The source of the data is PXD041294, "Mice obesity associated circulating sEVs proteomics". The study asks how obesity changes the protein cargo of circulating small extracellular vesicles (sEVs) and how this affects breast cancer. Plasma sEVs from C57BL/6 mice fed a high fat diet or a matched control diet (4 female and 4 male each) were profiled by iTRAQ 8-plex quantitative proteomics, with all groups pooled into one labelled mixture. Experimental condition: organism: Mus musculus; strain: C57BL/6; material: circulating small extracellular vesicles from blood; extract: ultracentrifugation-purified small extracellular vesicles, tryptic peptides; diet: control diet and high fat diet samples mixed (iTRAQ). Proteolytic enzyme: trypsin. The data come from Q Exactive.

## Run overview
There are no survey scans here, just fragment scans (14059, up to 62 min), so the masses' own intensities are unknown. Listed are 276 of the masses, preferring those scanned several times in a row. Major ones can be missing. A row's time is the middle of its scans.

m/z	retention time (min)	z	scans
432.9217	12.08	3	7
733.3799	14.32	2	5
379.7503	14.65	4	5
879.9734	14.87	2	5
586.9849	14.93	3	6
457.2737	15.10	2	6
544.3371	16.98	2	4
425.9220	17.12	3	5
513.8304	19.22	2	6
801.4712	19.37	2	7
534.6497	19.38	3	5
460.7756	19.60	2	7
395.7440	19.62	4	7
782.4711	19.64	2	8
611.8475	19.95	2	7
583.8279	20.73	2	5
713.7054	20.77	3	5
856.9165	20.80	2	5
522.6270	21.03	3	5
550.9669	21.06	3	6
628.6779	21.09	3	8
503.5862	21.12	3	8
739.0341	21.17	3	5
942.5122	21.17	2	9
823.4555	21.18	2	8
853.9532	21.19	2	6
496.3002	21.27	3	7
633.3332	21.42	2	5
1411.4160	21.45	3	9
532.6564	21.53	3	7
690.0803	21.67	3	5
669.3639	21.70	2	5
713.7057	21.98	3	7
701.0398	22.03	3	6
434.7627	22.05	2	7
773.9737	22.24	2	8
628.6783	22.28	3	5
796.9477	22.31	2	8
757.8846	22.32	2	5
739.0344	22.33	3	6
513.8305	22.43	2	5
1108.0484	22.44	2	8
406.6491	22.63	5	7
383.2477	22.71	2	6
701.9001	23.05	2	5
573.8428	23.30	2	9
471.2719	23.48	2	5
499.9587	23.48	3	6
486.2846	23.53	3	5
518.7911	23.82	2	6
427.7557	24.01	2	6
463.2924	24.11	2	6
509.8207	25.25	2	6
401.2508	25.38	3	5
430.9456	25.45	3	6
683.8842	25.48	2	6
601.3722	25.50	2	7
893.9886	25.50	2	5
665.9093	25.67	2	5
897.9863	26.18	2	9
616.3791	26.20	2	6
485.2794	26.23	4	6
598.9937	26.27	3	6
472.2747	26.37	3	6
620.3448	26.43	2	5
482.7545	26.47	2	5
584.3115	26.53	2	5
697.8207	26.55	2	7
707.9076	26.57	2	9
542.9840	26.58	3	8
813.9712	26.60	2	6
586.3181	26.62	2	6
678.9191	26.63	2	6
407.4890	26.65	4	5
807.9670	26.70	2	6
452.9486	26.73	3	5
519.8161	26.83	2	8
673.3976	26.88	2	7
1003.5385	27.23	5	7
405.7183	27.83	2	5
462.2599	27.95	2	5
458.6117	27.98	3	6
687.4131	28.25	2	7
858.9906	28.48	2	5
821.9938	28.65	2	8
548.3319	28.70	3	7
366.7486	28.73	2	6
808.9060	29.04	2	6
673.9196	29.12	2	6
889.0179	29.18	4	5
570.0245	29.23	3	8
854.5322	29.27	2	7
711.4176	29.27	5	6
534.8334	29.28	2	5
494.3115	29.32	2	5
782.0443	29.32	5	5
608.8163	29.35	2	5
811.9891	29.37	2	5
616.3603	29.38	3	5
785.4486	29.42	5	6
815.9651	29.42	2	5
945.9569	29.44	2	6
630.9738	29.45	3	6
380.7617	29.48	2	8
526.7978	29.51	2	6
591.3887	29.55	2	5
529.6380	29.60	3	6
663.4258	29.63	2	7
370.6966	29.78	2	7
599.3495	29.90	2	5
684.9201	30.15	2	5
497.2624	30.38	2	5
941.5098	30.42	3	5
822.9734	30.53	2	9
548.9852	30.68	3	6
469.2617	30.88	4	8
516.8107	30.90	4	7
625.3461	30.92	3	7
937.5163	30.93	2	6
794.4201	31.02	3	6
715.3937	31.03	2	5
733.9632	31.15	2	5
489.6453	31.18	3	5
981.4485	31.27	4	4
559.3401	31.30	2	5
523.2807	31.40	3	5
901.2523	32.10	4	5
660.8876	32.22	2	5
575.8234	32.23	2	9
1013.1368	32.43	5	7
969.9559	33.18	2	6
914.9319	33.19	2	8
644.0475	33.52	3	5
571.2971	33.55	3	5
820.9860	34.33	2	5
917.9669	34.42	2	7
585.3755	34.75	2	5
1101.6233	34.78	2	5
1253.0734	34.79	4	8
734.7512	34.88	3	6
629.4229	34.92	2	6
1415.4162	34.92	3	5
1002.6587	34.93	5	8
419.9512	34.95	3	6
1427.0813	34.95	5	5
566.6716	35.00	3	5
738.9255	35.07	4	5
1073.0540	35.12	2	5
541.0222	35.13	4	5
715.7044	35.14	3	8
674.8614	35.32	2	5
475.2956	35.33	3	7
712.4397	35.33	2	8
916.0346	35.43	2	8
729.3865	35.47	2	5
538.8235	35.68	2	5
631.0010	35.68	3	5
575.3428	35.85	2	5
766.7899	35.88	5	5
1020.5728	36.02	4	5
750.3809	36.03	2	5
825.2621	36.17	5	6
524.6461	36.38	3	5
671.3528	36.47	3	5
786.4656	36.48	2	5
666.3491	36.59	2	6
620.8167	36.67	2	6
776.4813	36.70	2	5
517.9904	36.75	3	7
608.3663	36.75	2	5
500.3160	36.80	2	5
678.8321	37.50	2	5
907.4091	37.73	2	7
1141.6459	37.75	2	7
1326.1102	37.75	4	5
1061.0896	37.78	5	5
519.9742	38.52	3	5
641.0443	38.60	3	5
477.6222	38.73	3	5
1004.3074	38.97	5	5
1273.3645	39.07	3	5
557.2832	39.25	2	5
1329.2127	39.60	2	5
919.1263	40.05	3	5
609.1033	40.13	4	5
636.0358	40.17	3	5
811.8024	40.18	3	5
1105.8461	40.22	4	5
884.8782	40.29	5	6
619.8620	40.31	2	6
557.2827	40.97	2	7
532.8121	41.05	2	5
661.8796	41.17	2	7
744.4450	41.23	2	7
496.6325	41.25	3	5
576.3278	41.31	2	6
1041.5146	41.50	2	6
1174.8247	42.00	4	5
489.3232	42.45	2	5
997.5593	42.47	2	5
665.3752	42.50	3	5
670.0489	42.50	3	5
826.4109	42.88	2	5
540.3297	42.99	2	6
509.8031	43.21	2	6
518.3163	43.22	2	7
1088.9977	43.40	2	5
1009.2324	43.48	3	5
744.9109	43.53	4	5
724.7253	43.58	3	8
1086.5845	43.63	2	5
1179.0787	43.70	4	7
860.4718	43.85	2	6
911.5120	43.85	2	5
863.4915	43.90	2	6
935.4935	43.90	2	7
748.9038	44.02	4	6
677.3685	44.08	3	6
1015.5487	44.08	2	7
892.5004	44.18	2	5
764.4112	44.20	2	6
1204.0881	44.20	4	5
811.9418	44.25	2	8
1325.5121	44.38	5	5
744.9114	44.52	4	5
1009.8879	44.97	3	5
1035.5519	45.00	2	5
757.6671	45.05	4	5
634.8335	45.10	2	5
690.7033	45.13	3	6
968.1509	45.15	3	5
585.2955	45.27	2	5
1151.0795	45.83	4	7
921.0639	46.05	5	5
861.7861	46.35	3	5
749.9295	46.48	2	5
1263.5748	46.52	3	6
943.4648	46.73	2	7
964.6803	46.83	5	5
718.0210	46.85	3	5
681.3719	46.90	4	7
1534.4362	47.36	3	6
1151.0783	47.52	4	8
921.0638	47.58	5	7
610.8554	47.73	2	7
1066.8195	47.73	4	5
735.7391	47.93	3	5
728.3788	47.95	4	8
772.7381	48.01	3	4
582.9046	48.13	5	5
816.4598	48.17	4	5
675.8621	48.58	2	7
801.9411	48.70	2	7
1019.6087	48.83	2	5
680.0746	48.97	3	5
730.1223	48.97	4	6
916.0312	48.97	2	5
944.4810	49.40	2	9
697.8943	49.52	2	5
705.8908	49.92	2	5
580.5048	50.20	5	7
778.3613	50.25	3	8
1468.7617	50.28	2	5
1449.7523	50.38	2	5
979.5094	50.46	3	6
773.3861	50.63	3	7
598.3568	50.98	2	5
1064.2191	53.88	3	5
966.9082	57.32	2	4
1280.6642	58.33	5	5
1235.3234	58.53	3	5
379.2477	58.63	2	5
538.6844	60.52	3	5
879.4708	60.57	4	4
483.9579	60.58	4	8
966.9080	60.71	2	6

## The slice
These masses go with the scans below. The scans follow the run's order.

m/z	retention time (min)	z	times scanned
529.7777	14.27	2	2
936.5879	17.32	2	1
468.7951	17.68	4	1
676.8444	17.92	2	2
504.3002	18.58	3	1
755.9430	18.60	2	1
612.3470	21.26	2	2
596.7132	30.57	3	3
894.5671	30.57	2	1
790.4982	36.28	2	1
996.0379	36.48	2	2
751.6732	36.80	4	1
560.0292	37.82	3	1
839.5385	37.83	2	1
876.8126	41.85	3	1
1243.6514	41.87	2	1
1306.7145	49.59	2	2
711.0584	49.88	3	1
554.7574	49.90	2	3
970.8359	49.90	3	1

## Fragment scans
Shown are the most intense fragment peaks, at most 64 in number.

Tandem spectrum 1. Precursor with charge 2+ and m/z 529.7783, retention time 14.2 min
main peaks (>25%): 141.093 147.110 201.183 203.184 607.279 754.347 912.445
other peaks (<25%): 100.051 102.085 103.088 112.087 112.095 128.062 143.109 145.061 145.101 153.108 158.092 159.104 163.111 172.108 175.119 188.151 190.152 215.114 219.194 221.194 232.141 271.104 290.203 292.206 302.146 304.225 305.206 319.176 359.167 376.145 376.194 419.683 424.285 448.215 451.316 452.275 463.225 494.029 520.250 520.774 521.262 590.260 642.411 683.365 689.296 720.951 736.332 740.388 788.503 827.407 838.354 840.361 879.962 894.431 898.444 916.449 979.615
What it could be:
  (itraq8)-FSGSGSGR [99%]
Labelled peaks: imm R-NH3 at 112.09, y1-NH3 at 158.09, y1 at 175.12, y2-NH3 at 215.11, y2 at 232.14, y3-NH3 at 302.15, y3 at 319.18, y4-NH3 at 359.17, y4 at 376.19, a1 at 424.29, b1 at 452.28, y5 at 463.23, y6 at 520.25, precursor-H2O++ at 520.77, precursor-NH3++ at 521.26, y7 at 607.28, b4 at 683.37, b5 at 740.39

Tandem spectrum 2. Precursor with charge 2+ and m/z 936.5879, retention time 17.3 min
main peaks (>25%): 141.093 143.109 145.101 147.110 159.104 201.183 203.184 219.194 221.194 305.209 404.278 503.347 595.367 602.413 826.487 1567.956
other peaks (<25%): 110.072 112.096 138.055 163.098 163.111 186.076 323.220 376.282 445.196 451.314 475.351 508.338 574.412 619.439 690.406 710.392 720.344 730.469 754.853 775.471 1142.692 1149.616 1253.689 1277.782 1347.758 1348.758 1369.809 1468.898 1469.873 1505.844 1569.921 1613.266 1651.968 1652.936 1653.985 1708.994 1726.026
What it could be:
  (itraq8)-VVVQK(itraq8)DSGK(itraq8) [99%]
Labelled peaks: whole tag at 305.21, a1 at 376.28, b1 at 404.28, y1 at 451.31, a2 at 475.35, b2 at 503.35, y2 at 508.34, a3 at 574.41, y3 at 595.37, b3 at 602.41, y4 at 710.39, b4 at 730.47, y5 at 1142.69, b6 at 1277.78, y7 at 1369.81, y8 at 1468.90

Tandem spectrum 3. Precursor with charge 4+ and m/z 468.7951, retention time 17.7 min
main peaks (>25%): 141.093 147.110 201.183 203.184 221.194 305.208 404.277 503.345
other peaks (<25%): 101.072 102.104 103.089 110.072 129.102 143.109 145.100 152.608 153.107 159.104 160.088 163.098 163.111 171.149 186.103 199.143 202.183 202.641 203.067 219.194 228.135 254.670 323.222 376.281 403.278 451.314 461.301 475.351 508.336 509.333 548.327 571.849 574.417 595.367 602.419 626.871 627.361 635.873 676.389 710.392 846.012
The same neutral mass as scan 2, at another charge and at about the same time. Shared peaks include scan 2's b1, b2, y1, y2, y3 and y4.
What it could be:
  (itraq8)-VVVQK(itraq8)DSGK(itraq8) [99%]
Labelled peaks: int. VV-CO at 171.15, int. VV at 199.14, y2++ at 254.67, whole tag at 305.21, a1 at 376.28, b1 at 404.28, y1 at 451.31, a2 at 475.35, b2 at 503.35, y2 at 508.34, int. K(itraq8)D at 548.33, y5++ at 571.85, a3 at 574.42, y3 at 595.37, y6-H2O++ at 626.87, y6-NH3++ at 627.36, y6++ at 635.87, int. QK(itraq8)D at 676.39, y4 at 710.39

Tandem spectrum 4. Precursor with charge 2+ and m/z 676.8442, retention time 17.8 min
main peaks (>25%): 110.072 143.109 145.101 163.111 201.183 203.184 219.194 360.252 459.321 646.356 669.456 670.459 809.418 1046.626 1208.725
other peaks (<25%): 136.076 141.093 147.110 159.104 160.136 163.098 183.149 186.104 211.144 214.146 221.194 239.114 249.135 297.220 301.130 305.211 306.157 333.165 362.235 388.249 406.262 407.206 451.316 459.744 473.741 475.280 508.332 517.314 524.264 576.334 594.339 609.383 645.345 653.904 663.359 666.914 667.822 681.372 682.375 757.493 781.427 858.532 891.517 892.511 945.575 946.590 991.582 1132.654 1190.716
What it could be: not identified

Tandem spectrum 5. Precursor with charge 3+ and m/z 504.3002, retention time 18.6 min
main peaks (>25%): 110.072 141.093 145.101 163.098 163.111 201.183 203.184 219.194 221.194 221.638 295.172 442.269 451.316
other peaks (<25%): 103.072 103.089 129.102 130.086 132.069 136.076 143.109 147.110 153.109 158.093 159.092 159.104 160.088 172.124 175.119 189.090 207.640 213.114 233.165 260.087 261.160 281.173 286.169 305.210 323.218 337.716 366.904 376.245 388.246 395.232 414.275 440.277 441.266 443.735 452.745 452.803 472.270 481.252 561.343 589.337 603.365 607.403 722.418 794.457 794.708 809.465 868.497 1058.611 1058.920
What it could be:
  (itraq8)-HFISDGVK(itraq8) [99%]
Labelled peaks: imm H at 110.07, b1++ at 221.64, int. FI-CO at 233.17, int. SDG at 260.09, int. FI at 261.16, b2-H2O++ at 286.17, b2++ at 295.17, whole tag at 305.21, b4++ at 395.23, a1 at 414.28, b1 at 442.27, b5-H2O++ at 443.74, y1 at 451.32, b5++ at 452.75, b6++ at 481.25, a2 at 561.34, b2 at 589.34, y3 at 607.40, y5 at 809.47

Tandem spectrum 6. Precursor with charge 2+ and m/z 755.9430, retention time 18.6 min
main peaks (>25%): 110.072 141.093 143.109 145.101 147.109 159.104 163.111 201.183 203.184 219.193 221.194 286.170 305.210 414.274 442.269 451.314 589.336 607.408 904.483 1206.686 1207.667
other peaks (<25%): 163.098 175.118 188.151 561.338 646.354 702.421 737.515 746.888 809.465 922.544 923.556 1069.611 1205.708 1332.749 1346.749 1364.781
Same neutral mass as scan 5, in a different charge state and at about the same time. Recurring here: scan 5's b1, b2, y1, y3 and y5.
What it could be:
  (itraq8)-HFISDGVK(itraq8) [98%]
Labelled peaks: imm H at 110.07, whole tag at 305.21, a1 at 414.27, b1 at 442.27, y1 at 451.31, a2 at 561.34, b2 at 589.34, y3 at 607.41, b3 at 702.42, y5 at 809.47, b5 at 904.48, y6 at 922.54, y7 at 1069.61

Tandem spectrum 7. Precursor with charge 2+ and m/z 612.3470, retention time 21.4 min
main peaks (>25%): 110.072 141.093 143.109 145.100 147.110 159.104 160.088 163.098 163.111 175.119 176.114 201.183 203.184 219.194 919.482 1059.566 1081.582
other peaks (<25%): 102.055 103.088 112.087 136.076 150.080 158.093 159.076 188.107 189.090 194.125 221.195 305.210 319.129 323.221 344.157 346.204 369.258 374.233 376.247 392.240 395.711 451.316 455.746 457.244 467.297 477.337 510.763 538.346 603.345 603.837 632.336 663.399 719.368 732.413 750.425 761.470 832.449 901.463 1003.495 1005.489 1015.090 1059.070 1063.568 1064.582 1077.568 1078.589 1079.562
What it could be:
  (itraq8)-SLSASLGER [99%]
Labelled peaks: imm E at 102.06, imm R-NH3 at 112.09, y1-NH3 at 158.09, y1 at 175.12, whole tag at 305.21, y3-NH3 at 344.16, b1 at 392.24, y4-NH3 at 457.24, a2 at 477.34, precursor-H2O++ at 603.35, precursor-NH3++ at 603.84, y6 at 632.34, b4 at 663.40, y7 at 719.37, b5-H2O at 732.41, b5 at 750.43, y8 at 832.45

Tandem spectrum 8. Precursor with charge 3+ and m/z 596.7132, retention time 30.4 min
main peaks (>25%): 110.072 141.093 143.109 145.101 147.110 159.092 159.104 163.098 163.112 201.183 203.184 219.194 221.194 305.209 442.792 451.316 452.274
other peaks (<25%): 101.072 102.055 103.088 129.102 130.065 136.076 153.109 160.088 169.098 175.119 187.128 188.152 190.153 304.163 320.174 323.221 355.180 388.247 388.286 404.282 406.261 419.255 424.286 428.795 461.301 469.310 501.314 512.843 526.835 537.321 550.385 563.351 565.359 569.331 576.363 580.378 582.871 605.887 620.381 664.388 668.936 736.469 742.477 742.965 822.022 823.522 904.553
What it could be:
  (itraq8)-FK(itraq8)PAWVK(itraq8) [98%]
Labelled peaks: imm W at 159.09, whole tag at 305.21, a1 at 424.29, b2++ at 442.79, y1 at 451.32, b1 at 452.27, b4++ at 526.84, y2 at 550.39, y6++ at 668.94, y3 at 736.47, y5 at 904.55

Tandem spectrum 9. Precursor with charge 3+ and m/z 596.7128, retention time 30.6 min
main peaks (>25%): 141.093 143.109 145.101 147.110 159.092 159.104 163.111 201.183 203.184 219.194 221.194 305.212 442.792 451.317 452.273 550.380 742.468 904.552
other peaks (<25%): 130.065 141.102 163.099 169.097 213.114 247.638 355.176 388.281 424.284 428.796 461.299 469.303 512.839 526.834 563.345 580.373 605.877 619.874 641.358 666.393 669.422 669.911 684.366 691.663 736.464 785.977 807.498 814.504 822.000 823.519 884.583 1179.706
The same precursor as scan 8 and at about the same time. The peaks in common include scan 8's b1, b2++, b4++, y1, y2, y3 and y5.
What it could be:
  (itraq8)-FK(itraq8)PAWVK(itraq8) [99%]
Labelled peaks: imm W at 159.09, whole tag at 305.21, int. PAW at 355.18, a1 at 424.28, b2++ at 442.79, y1 at 451.32, b1 at 452.27, b4++ at 526.83, y2 at 550.38, b5++ at 619.87, b6++ at 669.42, y3 at 736.46, y4 at 807.50, b2 at 884.58, y5 at 904.55

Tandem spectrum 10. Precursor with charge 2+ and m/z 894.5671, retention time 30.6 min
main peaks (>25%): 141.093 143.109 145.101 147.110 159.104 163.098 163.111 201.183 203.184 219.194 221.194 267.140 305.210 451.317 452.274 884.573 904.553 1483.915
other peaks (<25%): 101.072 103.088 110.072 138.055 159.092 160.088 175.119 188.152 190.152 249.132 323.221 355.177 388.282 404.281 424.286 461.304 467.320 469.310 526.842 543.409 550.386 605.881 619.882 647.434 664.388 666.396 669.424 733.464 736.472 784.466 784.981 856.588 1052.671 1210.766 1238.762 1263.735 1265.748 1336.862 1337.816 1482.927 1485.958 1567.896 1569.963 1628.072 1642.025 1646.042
The same neutral mass as scan 8, at another charge and at about the same time. Recurring here: that scan's b1, b4++, y1, y2, y3 and y5.
What it could be:
  (itraq8)-FK(itraq8)PAWVK(itraq8) [90%]
Labelled peaks: imm W at 159.09, int. PAW at 355.18, a1 at 424.29, y1 at 451.32, b1 at 452.27, b4++ at 526.84, y2 at 550.39, b5++ at 619.88, b6++ at 669.42, y3 at 736.47, a2 at 856.59, b2 at 884.57, y5 at 904.55, b4 at 1052.67, b5 at 1238.76, y6 at 1336.86, b6 at 1337.82

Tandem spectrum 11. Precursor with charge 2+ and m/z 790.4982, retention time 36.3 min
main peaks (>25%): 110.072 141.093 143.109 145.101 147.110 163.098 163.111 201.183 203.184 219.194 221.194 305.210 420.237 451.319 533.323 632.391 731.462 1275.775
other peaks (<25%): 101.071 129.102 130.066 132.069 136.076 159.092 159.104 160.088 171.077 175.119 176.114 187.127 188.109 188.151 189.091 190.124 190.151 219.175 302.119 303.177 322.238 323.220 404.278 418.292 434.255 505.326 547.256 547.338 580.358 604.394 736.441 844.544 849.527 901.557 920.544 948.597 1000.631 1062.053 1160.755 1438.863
What it could be:
  (itraq8)-DIVVLGVEK(itraq8) [99%]
Labelled peaks: whole tag at 305.21, b1 at 420.24, y1 at 451.32, a2 at 505.33, b2 at 533.32, y2 at 580.36, a3 at 604.39, b3 at 632.39, b4 at 731.46, y4 at 736.44, b5 at 844.54, y5 at 849.53, b6 at 901.56, y6 at 948.60, b7 at 1000.63, y8 at 1160.76

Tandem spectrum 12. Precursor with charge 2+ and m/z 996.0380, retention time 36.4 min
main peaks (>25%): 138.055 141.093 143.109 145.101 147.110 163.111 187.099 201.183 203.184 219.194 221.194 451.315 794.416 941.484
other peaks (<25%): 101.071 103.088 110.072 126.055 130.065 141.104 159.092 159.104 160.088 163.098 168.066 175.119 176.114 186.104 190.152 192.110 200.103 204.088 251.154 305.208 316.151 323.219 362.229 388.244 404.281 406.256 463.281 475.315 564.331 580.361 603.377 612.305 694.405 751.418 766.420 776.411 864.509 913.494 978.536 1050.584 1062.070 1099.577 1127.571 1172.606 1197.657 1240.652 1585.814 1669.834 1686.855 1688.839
What it could be:
  (itraq8)-TGTTEFWLGNEK(itraq8) [99%]
Labelled peaks: imm W at 159.09, b1 at 406.26, y1 at 451.32, b2 at 463.28, b3 at 564.33, y2 at 580.36, y3 at 694.41, y4 at 751.42, a5 at 766.42, b5-H2O at 776.41, b5 at 794.42, y5 at 864.51, a6 at 913.49, b6 at 941.48, y6 at 1050.58, a7 at 1099.58, b7 at 1127.57, y7 at 1197.66, b8 at 1240.65, y11 at 1585.81

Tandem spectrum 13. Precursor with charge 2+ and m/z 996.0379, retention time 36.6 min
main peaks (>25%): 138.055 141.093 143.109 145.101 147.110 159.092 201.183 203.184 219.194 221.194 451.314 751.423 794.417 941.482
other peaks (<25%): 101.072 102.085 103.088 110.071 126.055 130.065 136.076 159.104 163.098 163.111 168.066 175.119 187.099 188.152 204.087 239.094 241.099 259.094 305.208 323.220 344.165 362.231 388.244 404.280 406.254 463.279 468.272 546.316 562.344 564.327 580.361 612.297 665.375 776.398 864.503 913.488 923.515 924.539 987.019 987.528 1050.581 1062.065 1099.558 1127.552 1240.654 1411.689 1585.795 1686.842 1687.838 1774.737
Same precursor as scan 12 and at about the same time. Shared peaks include scan 12's b7, b8, y1, y2, y4, y5, y6 and y11.
What it could be:
  (itraq8)-TGTTEFWLGNEK(itraq8) [99%]
Labelled peaks: imm W at 159.09, whole tag at 305.21, b1 at 406.25, y1 at 451.31, b2 at 463.28, b3-H2O at 546.32, y2-H2O at 562.34, b3 at 564.33, y2 at 580.36, b4 at 665.38, y4 at 751.42, b5-H2O at 776.40, b5 at 794.42, y5 at 864.50, a6 at 913.49, b6 at 941.48, precursor-H2O++ at 987.02, precursor-NH3++ at 987.53, y6 at 1050.58, a7 at 1099.56, b7 at 1127.55, b8 at 1240.65, b10 at 1411.69, y11 at 1585.80

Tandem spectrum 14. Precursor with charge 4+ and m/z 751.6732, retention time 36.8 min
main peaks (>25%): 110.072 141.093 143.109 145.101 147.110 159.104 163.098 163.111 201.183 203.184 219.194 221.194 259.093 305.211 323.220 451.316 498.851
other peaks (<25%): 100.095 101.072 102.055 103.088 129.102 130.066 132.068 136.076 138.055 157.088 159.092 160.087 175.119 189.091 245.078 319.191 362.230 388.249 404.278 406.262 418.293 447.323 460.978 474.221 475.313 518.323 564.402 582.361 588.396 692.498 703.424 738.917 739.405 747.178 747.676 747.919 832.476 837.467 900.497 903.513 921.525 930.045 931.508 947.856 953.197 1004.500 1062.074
What it could be:
  (itraq8)-GLIDEANQDFTN(deam)RIN(deam)K(itraq8)LK(itraq8) [70%]
  (itraq8)-GLIDEAN(deam)QDFTNRIN(deam)K(itraq8)LK(itraq8) [10%]
  (itraq8)-GLIDEAN(deam)QDFTN(deam)RINK(itraq8)LK(itraq8) [5%]
  something else [15%]
Labelled peaks under the best match: imm Q at 101.07, imm E at 102.06, whole tag at 305.21, b1 at 362.23, a2 at 447.32, y1 at 451.32, y6+++ at 460.98, b2 at 475.31, y3++ at 498.85, y2 at 564.40, b3 at 588.40, b4 at 703.42, precursor-H2O++++ at 747.18, b5 at 832.48, b6 at 903.51, y10-NH3++ at 921.53, y10++ at 930.05, b15++ at 1004.50

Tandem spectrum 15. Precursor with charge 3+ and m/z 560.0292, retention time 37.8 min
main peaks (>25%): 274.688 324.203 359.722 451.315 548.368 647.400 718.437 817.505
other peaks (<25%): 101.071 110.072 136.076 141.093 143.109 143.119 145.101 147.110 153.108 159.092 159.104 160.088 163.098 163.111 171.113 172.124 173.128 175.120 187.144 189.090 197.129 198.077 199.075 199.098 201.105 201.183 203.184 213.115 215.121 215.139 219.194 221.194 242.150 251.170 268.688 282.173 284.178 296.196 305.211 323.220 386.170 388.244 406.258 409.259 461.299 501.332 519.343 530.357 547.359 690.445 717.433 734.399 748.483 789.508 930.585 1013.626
What it could be:
  (itraq8)-TIQAVLTVPK(itraq8) [99%]
Labelled peaks: imm Q at 101.07, int. AV-CO at 143.12, int. AV at 171.11, int. LT-CO at 187.14, int. VP at 197.13, int. LT at 215.14, int. IQ at 242.15, y2++ at 274.69, whole tag at 305.21, b1 at 406.26, y1 at 451.32, b2-H2O at 501.33, b2 at 519.34, y2-H2O at 530.36, y2 at 548.37, b3 at 647.40, a4 at 690.45, b4 at 718.44, y4 at 748.48, a5 at 789.51, b5 at 817.51, b6 at 930.59, b7-H2O at 1013.63

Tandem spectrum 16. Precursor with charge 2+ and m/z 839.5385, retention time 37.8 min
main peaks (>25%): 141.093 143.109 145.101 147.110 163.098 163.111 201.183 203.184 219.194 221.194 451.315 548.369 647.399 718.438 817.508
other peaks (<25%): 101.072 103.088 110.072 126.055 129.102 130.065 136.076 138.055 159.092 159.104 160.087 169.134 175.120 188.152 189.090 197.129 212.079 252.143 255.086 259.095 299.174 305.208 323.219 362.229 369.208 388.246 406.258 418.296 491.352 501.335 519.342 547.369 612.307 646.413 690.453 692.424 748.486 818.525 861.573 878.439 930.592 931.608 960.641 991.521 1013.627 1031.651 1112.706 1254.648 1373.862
The same neutral mass as scan 15, in a different charge state and at about the same time. The peaks in common include that scan's b2, b3, b4, b5, b6, y1, y2 and y4.
What it could be:
  (itraq8)-TIQAVLTVPK(itraq8) [99%]
Labelled peaks: imm Q at 101.07, b1 at 406.26, y1 at 451.32, a2 at 491.35, b2-H2O at 501.34, b2 at 519.34, y2 at 548.37, b3 at 647.40, b4 at 718.44, y4 at 748.49, b5 at 817.51, y5 at 861.57, b6 at 930.59, y6 at 960.64, b7-H2O at 1013.63, b7 at 1031.65, b8-H2O at 1112.71

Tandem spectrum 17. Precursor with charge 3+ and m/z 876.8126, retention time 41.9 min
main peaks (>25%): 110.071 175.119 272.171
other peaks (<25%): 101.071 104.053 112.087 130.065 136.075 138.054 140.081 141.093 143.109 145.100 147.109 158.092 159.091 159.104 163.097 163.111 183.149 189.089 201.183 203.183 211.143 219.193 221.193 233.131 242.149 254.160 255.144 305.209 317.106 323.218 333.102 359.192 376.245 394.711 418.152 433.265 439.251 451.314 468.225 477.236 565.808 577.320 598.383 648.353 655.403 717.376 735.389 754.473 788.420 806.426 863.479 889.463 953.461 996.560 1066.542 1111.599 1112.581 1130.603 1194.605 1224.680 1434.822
What it could be:
  (itraq8)-AGGSASAM(ox)LQPLLDNQVGFK(itraq8) [99%]
Labelled peaks: imm Q at 101.07, imm M at 104.05, whole tag at 305.21, b1 at 376.25, b2 at 433.27, int. PLLD at 439.25, y1 at 451.31, b4 at 577.32, y2 at 598.38, b5 at 648.35, y3 at 655.40, b6-H2O at 717.38, b6 at 735.39, y4 at 754.47, b7-H2O at 788.42, b7 at 806.43, b8-CH4SO at 889.46, b8 at 953.46, y6 at 996.56, b9 at 1066.54, y7 at 1111.60, b10-CH4SO at 1130.60, b10 at 1194.61, y8 at 1224.68, y10 at 1434.82

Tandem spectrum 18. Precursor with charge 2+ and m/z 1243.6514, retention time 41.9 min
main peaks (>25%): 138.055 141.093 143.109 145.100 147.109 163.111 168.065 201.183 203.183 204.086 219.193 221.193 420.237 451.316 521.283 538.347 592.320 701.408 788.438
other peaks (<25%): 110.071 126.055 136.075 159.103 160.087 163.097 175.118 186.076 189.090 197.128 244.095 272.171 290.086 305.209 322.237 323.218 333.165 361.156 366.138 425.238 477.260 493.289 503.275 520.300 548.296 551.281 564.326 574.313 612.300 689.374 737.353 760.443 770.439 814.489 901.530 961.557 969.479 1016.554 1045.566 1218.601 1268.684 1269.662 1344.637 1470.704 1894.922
What it could be:
  (itraq8)-DTAPVLDSDGSYFIYSK(itraq8) [99%]
Labelled peaks: imm Y at 136.08, whole tag at 305.21, b1 at 420.24, int. PVLD at 425.24, y1 at 451.32, a2 at 493.29, b2-H2O at 503.28, b2 at 521.28, y2 at 538.35, a3 at 564.33, b3-H2O at 574.31, b3 at 592.32, b4 at 689.37, y3 at 701.41, a5 at 760.44, b5-H2O at 770.44, b5 at 788.44, y4 at 814.49, b6 at 901.53, y5 at 961.56, b7 at 1016.55, b9 at 1218.60, y8 at 1268.68, b11-H2O at 1344.64

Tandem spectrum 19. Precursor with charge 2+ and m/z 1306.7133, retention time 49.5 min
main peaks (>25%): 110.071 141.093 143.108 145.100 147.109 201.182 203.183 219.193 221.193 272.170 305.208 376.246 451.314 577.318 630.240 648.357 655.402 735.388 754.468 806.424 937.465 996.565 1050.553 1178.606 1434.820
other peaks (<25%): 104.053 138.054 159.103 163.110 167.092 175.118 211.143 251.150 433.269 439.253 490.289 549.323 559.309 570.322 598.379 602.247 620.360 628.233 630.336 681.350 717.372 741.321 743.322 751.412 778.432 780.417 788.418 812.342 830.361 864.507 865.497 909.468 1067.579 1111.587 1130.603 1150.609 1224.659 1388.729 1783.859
Relative to scan 17, the neutral mass is about 16.00 Da lighter. The peaks in common include that scan's y1, y2, y3, y4, y6, y7, y8 and y10. Moved by the same mass: that scan's b8 to 937.47, b9 to 1050.55, b10 to 1178.61.
What it could be:
  (itraq8)-AGGSASAMLQPLLDNQVGFK(itraq8) [99%]
Labelled peaks: imm M at 104.05, int. PL at 211.14, whole tag at 305.21, b1 at 376.25, b2 at 433.27, int. PLLD at 439.25, y1 at 451.31, b3 at 490.29, a4 at 549.32, b4-H2O at 559.31, b4 at 577.32, y2 at 598.38, a5 at 620.36, b5-H2O at 630.34, b5 at 648.36, y3 at 655.40, int. PLLDNQ at 681.35, b6-H2O at 717.37, b6 at 735.39, y4 at 754.47, a7 at 778.43, b7-H2O at 788.42, b7 at 806.42, y5-NH3 at 865.50, a8 at 909.47, b8 at 937.47, y6 at 996.57, b9 at 1050.55, y7 at 1111.59, a10 at 1150.61, b10 at 1178.61, y8 at 1224.66, b12 at 1388.73, y10 at 1434.82

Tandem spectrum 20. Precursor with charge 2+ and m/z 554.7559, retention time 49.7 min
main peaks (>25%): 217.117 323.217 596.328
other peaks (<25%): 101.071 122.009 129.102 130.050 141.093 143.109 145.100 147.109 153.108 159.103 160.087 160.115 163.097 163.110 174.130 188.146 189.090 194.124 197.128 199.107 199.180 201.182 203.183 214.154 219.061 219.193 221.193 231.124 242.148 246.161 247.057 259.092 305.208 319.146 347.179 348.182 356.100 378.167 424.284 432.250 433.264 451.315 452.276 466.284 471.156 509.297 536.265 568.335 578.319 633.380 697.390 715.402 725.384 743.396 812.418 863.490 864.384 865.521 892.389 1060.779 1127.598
What it could be:
  [+304.2054]-FGSFC[+45.9877]PT [70%]
  something else [30%]
Labelled peaks: y2-H2O at 199.11, y2 at 217.12, whole tag at 305.21, a1 at 424.28, b1 at 452.28, b2 at 509.30, a3 at 568.34, b3-H2O at 578.32, b3 at 596.33, a4 at 715.40, b4-H2O at 725.38, b4 at 743.40, b5 at 892.39

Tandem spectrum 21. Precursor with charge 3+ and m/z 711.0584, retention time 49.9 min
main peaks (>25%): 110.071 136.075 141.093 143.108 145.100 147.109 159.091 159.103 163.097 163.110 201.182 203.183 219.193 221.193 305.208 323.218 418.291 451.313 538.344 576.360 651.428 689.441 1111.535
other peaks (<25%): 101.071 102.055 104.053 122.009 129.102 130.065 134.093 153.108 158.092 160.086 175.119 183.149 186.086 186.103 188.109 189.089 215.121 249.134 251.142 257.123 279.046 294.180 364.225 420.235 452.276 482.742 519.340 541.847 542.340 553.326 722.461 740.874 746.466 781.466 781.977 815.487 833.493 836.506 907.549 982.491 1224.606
What it could be:
  [+304.2054]-LTGIGSC[+45.9877]EIANALSK[+304.2054] [90%]
Labelled peaks: imm E at 102.06, int. ANA at 257.12, whole tag at 305.21, b1 at 418.29, y1 at 451.31, b2 at 519.34, y2 at 538.34, b3 at 576.36, y3 at 651.43, b4 at 689.44, y4 at 722.46, b5 at 746.47, b6-H2O at 815.49, b6 at 833.49, y5 at 836.51, y6 at 907.55, b7 at 982.49, b8 at 1111.54, b9 at 1224.61

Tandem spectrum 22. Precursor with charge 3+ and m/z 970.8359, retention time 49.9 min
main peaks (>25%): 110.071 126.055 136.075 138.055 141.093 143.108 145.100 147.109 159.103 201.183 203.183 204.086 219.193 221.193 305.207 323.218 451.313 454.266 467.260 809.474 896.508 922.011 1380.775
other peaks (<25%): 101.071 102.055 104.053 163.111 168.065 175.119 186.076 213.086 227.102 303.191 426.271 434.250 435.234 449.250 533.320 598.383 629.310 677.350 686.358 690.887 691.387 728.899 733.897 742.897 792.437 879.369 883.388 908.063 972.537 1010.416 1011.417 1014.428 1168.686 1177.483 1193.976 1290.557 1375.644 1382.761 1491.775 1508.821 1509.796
What it could be:
  (itraq8)-GGETSEM(ox)YLIQ(deam)PDTSIK(itraq8)PYR [20%]
  (itraq8)-GGETSEM(ox)YLIQPDTSIK(itraq8)PYR with an M+1 precursor [10%]
  something else [70%]
Labelled peaks under the best match: imm E at 102.06, imm M at 104.05, imm Y at 136.08, y1 at 175.12, y3 at 435.23, y9++ at 690.89, y9++ M+1 at 691.39, y7 at 1168.69, y9 at 1380.78, y10-H2O at 1491.78, y10 at 1509.80

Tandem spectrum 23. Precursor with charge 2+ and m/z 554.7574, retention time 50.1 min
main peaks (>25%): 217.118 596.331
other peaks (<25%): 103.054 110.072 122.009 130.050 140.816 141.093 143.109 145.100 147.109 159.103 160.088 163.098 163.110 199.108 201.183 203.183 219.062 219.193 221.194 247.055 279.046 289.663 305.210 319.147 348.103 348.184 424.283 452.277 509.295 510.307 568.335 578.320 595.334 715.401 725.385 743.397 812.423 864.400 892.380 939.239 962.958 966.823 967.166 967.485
What it could be:
  [+304.2054]-FGSFC[+45.9877]PT [70%]
  something else [30%]
Labelled peaks: y2-H2O at 199.11, y2 at 217.12, int. C[+45.9877]P-CO at 219.06, int. C[+45.9877]P at 247.06, whole tag at 305.21, y3-H2O at 348.10, a1 at 424.28, b1 at 452.28, b2 at 509.30, a3 at 568.34, b3-H2O at 578.32, b3 at 596.33, a4 at 715.40, b4-H2O at 725.39, b4 at 743.40, a5 at 864.40, b5 at 892.38

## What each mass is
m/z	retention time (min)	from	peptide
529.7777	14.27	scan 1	(itraq8)-FSGSGSGR
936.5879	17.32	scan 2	(itraq8)-VVVQK(itraq8)DSGK(itraq8)
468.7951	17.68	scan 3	(itraq8)-VVVQK(itraq8)DSGK(itraq8)
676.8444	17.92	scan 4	unknown
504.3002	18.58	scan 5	(itraq8)-HFISDGVK(itraq8)
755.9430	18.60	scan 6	(itraq8)-HFISDGVK(itraq8)
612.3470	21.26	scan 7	(itraq8)-SLSASLGER
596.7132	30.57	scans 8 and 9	(itraq8)-FK(itraq8)PAWVK(itraq8)
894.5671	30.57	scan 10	(itraq8)-FK(itraq8)PAWVK(itraq8)
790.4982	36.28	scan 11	(itraq8)-DIVVLGVEK(itraq8)
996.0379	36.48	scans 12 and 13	(itraq8)-TGTTEFWLGNEK(itraq8)
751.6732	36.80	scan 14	(itraq8)-GLIDEANQDFTN(deam)RIN(deam)K(itraq8)LK(itraq8) (site uncertain)
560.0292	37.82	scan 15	(itraq8)-TIQAVLTVPK(itraq8)
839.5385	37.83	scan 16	(itraq8)-TIQAVLTVPK(itraq8)
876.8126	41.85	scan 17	(itraq8)-AGGSASAM(ox)LQPLLDNQVGFK(itraq8)
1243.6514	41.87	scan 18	(itraq8)-DTAPVLDSDGSYFIYSK(itraq8)
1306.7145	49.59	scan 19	(itraq8)-AGGSASAMLQPLLDNQVGFK(itraq8)
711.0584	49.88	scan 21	[+304.2054]-LTGIGSC[+45.9877]EIANALSK[+304.2054]
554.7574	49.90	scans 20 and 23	[+304.2054]-FGSFC[+45.9877]PT (uncertain)
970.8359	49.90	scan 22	(itraq8)-GGETSEM(ox)YLIQ(deam)PDTSIK(itraq8)PYR (only a guess)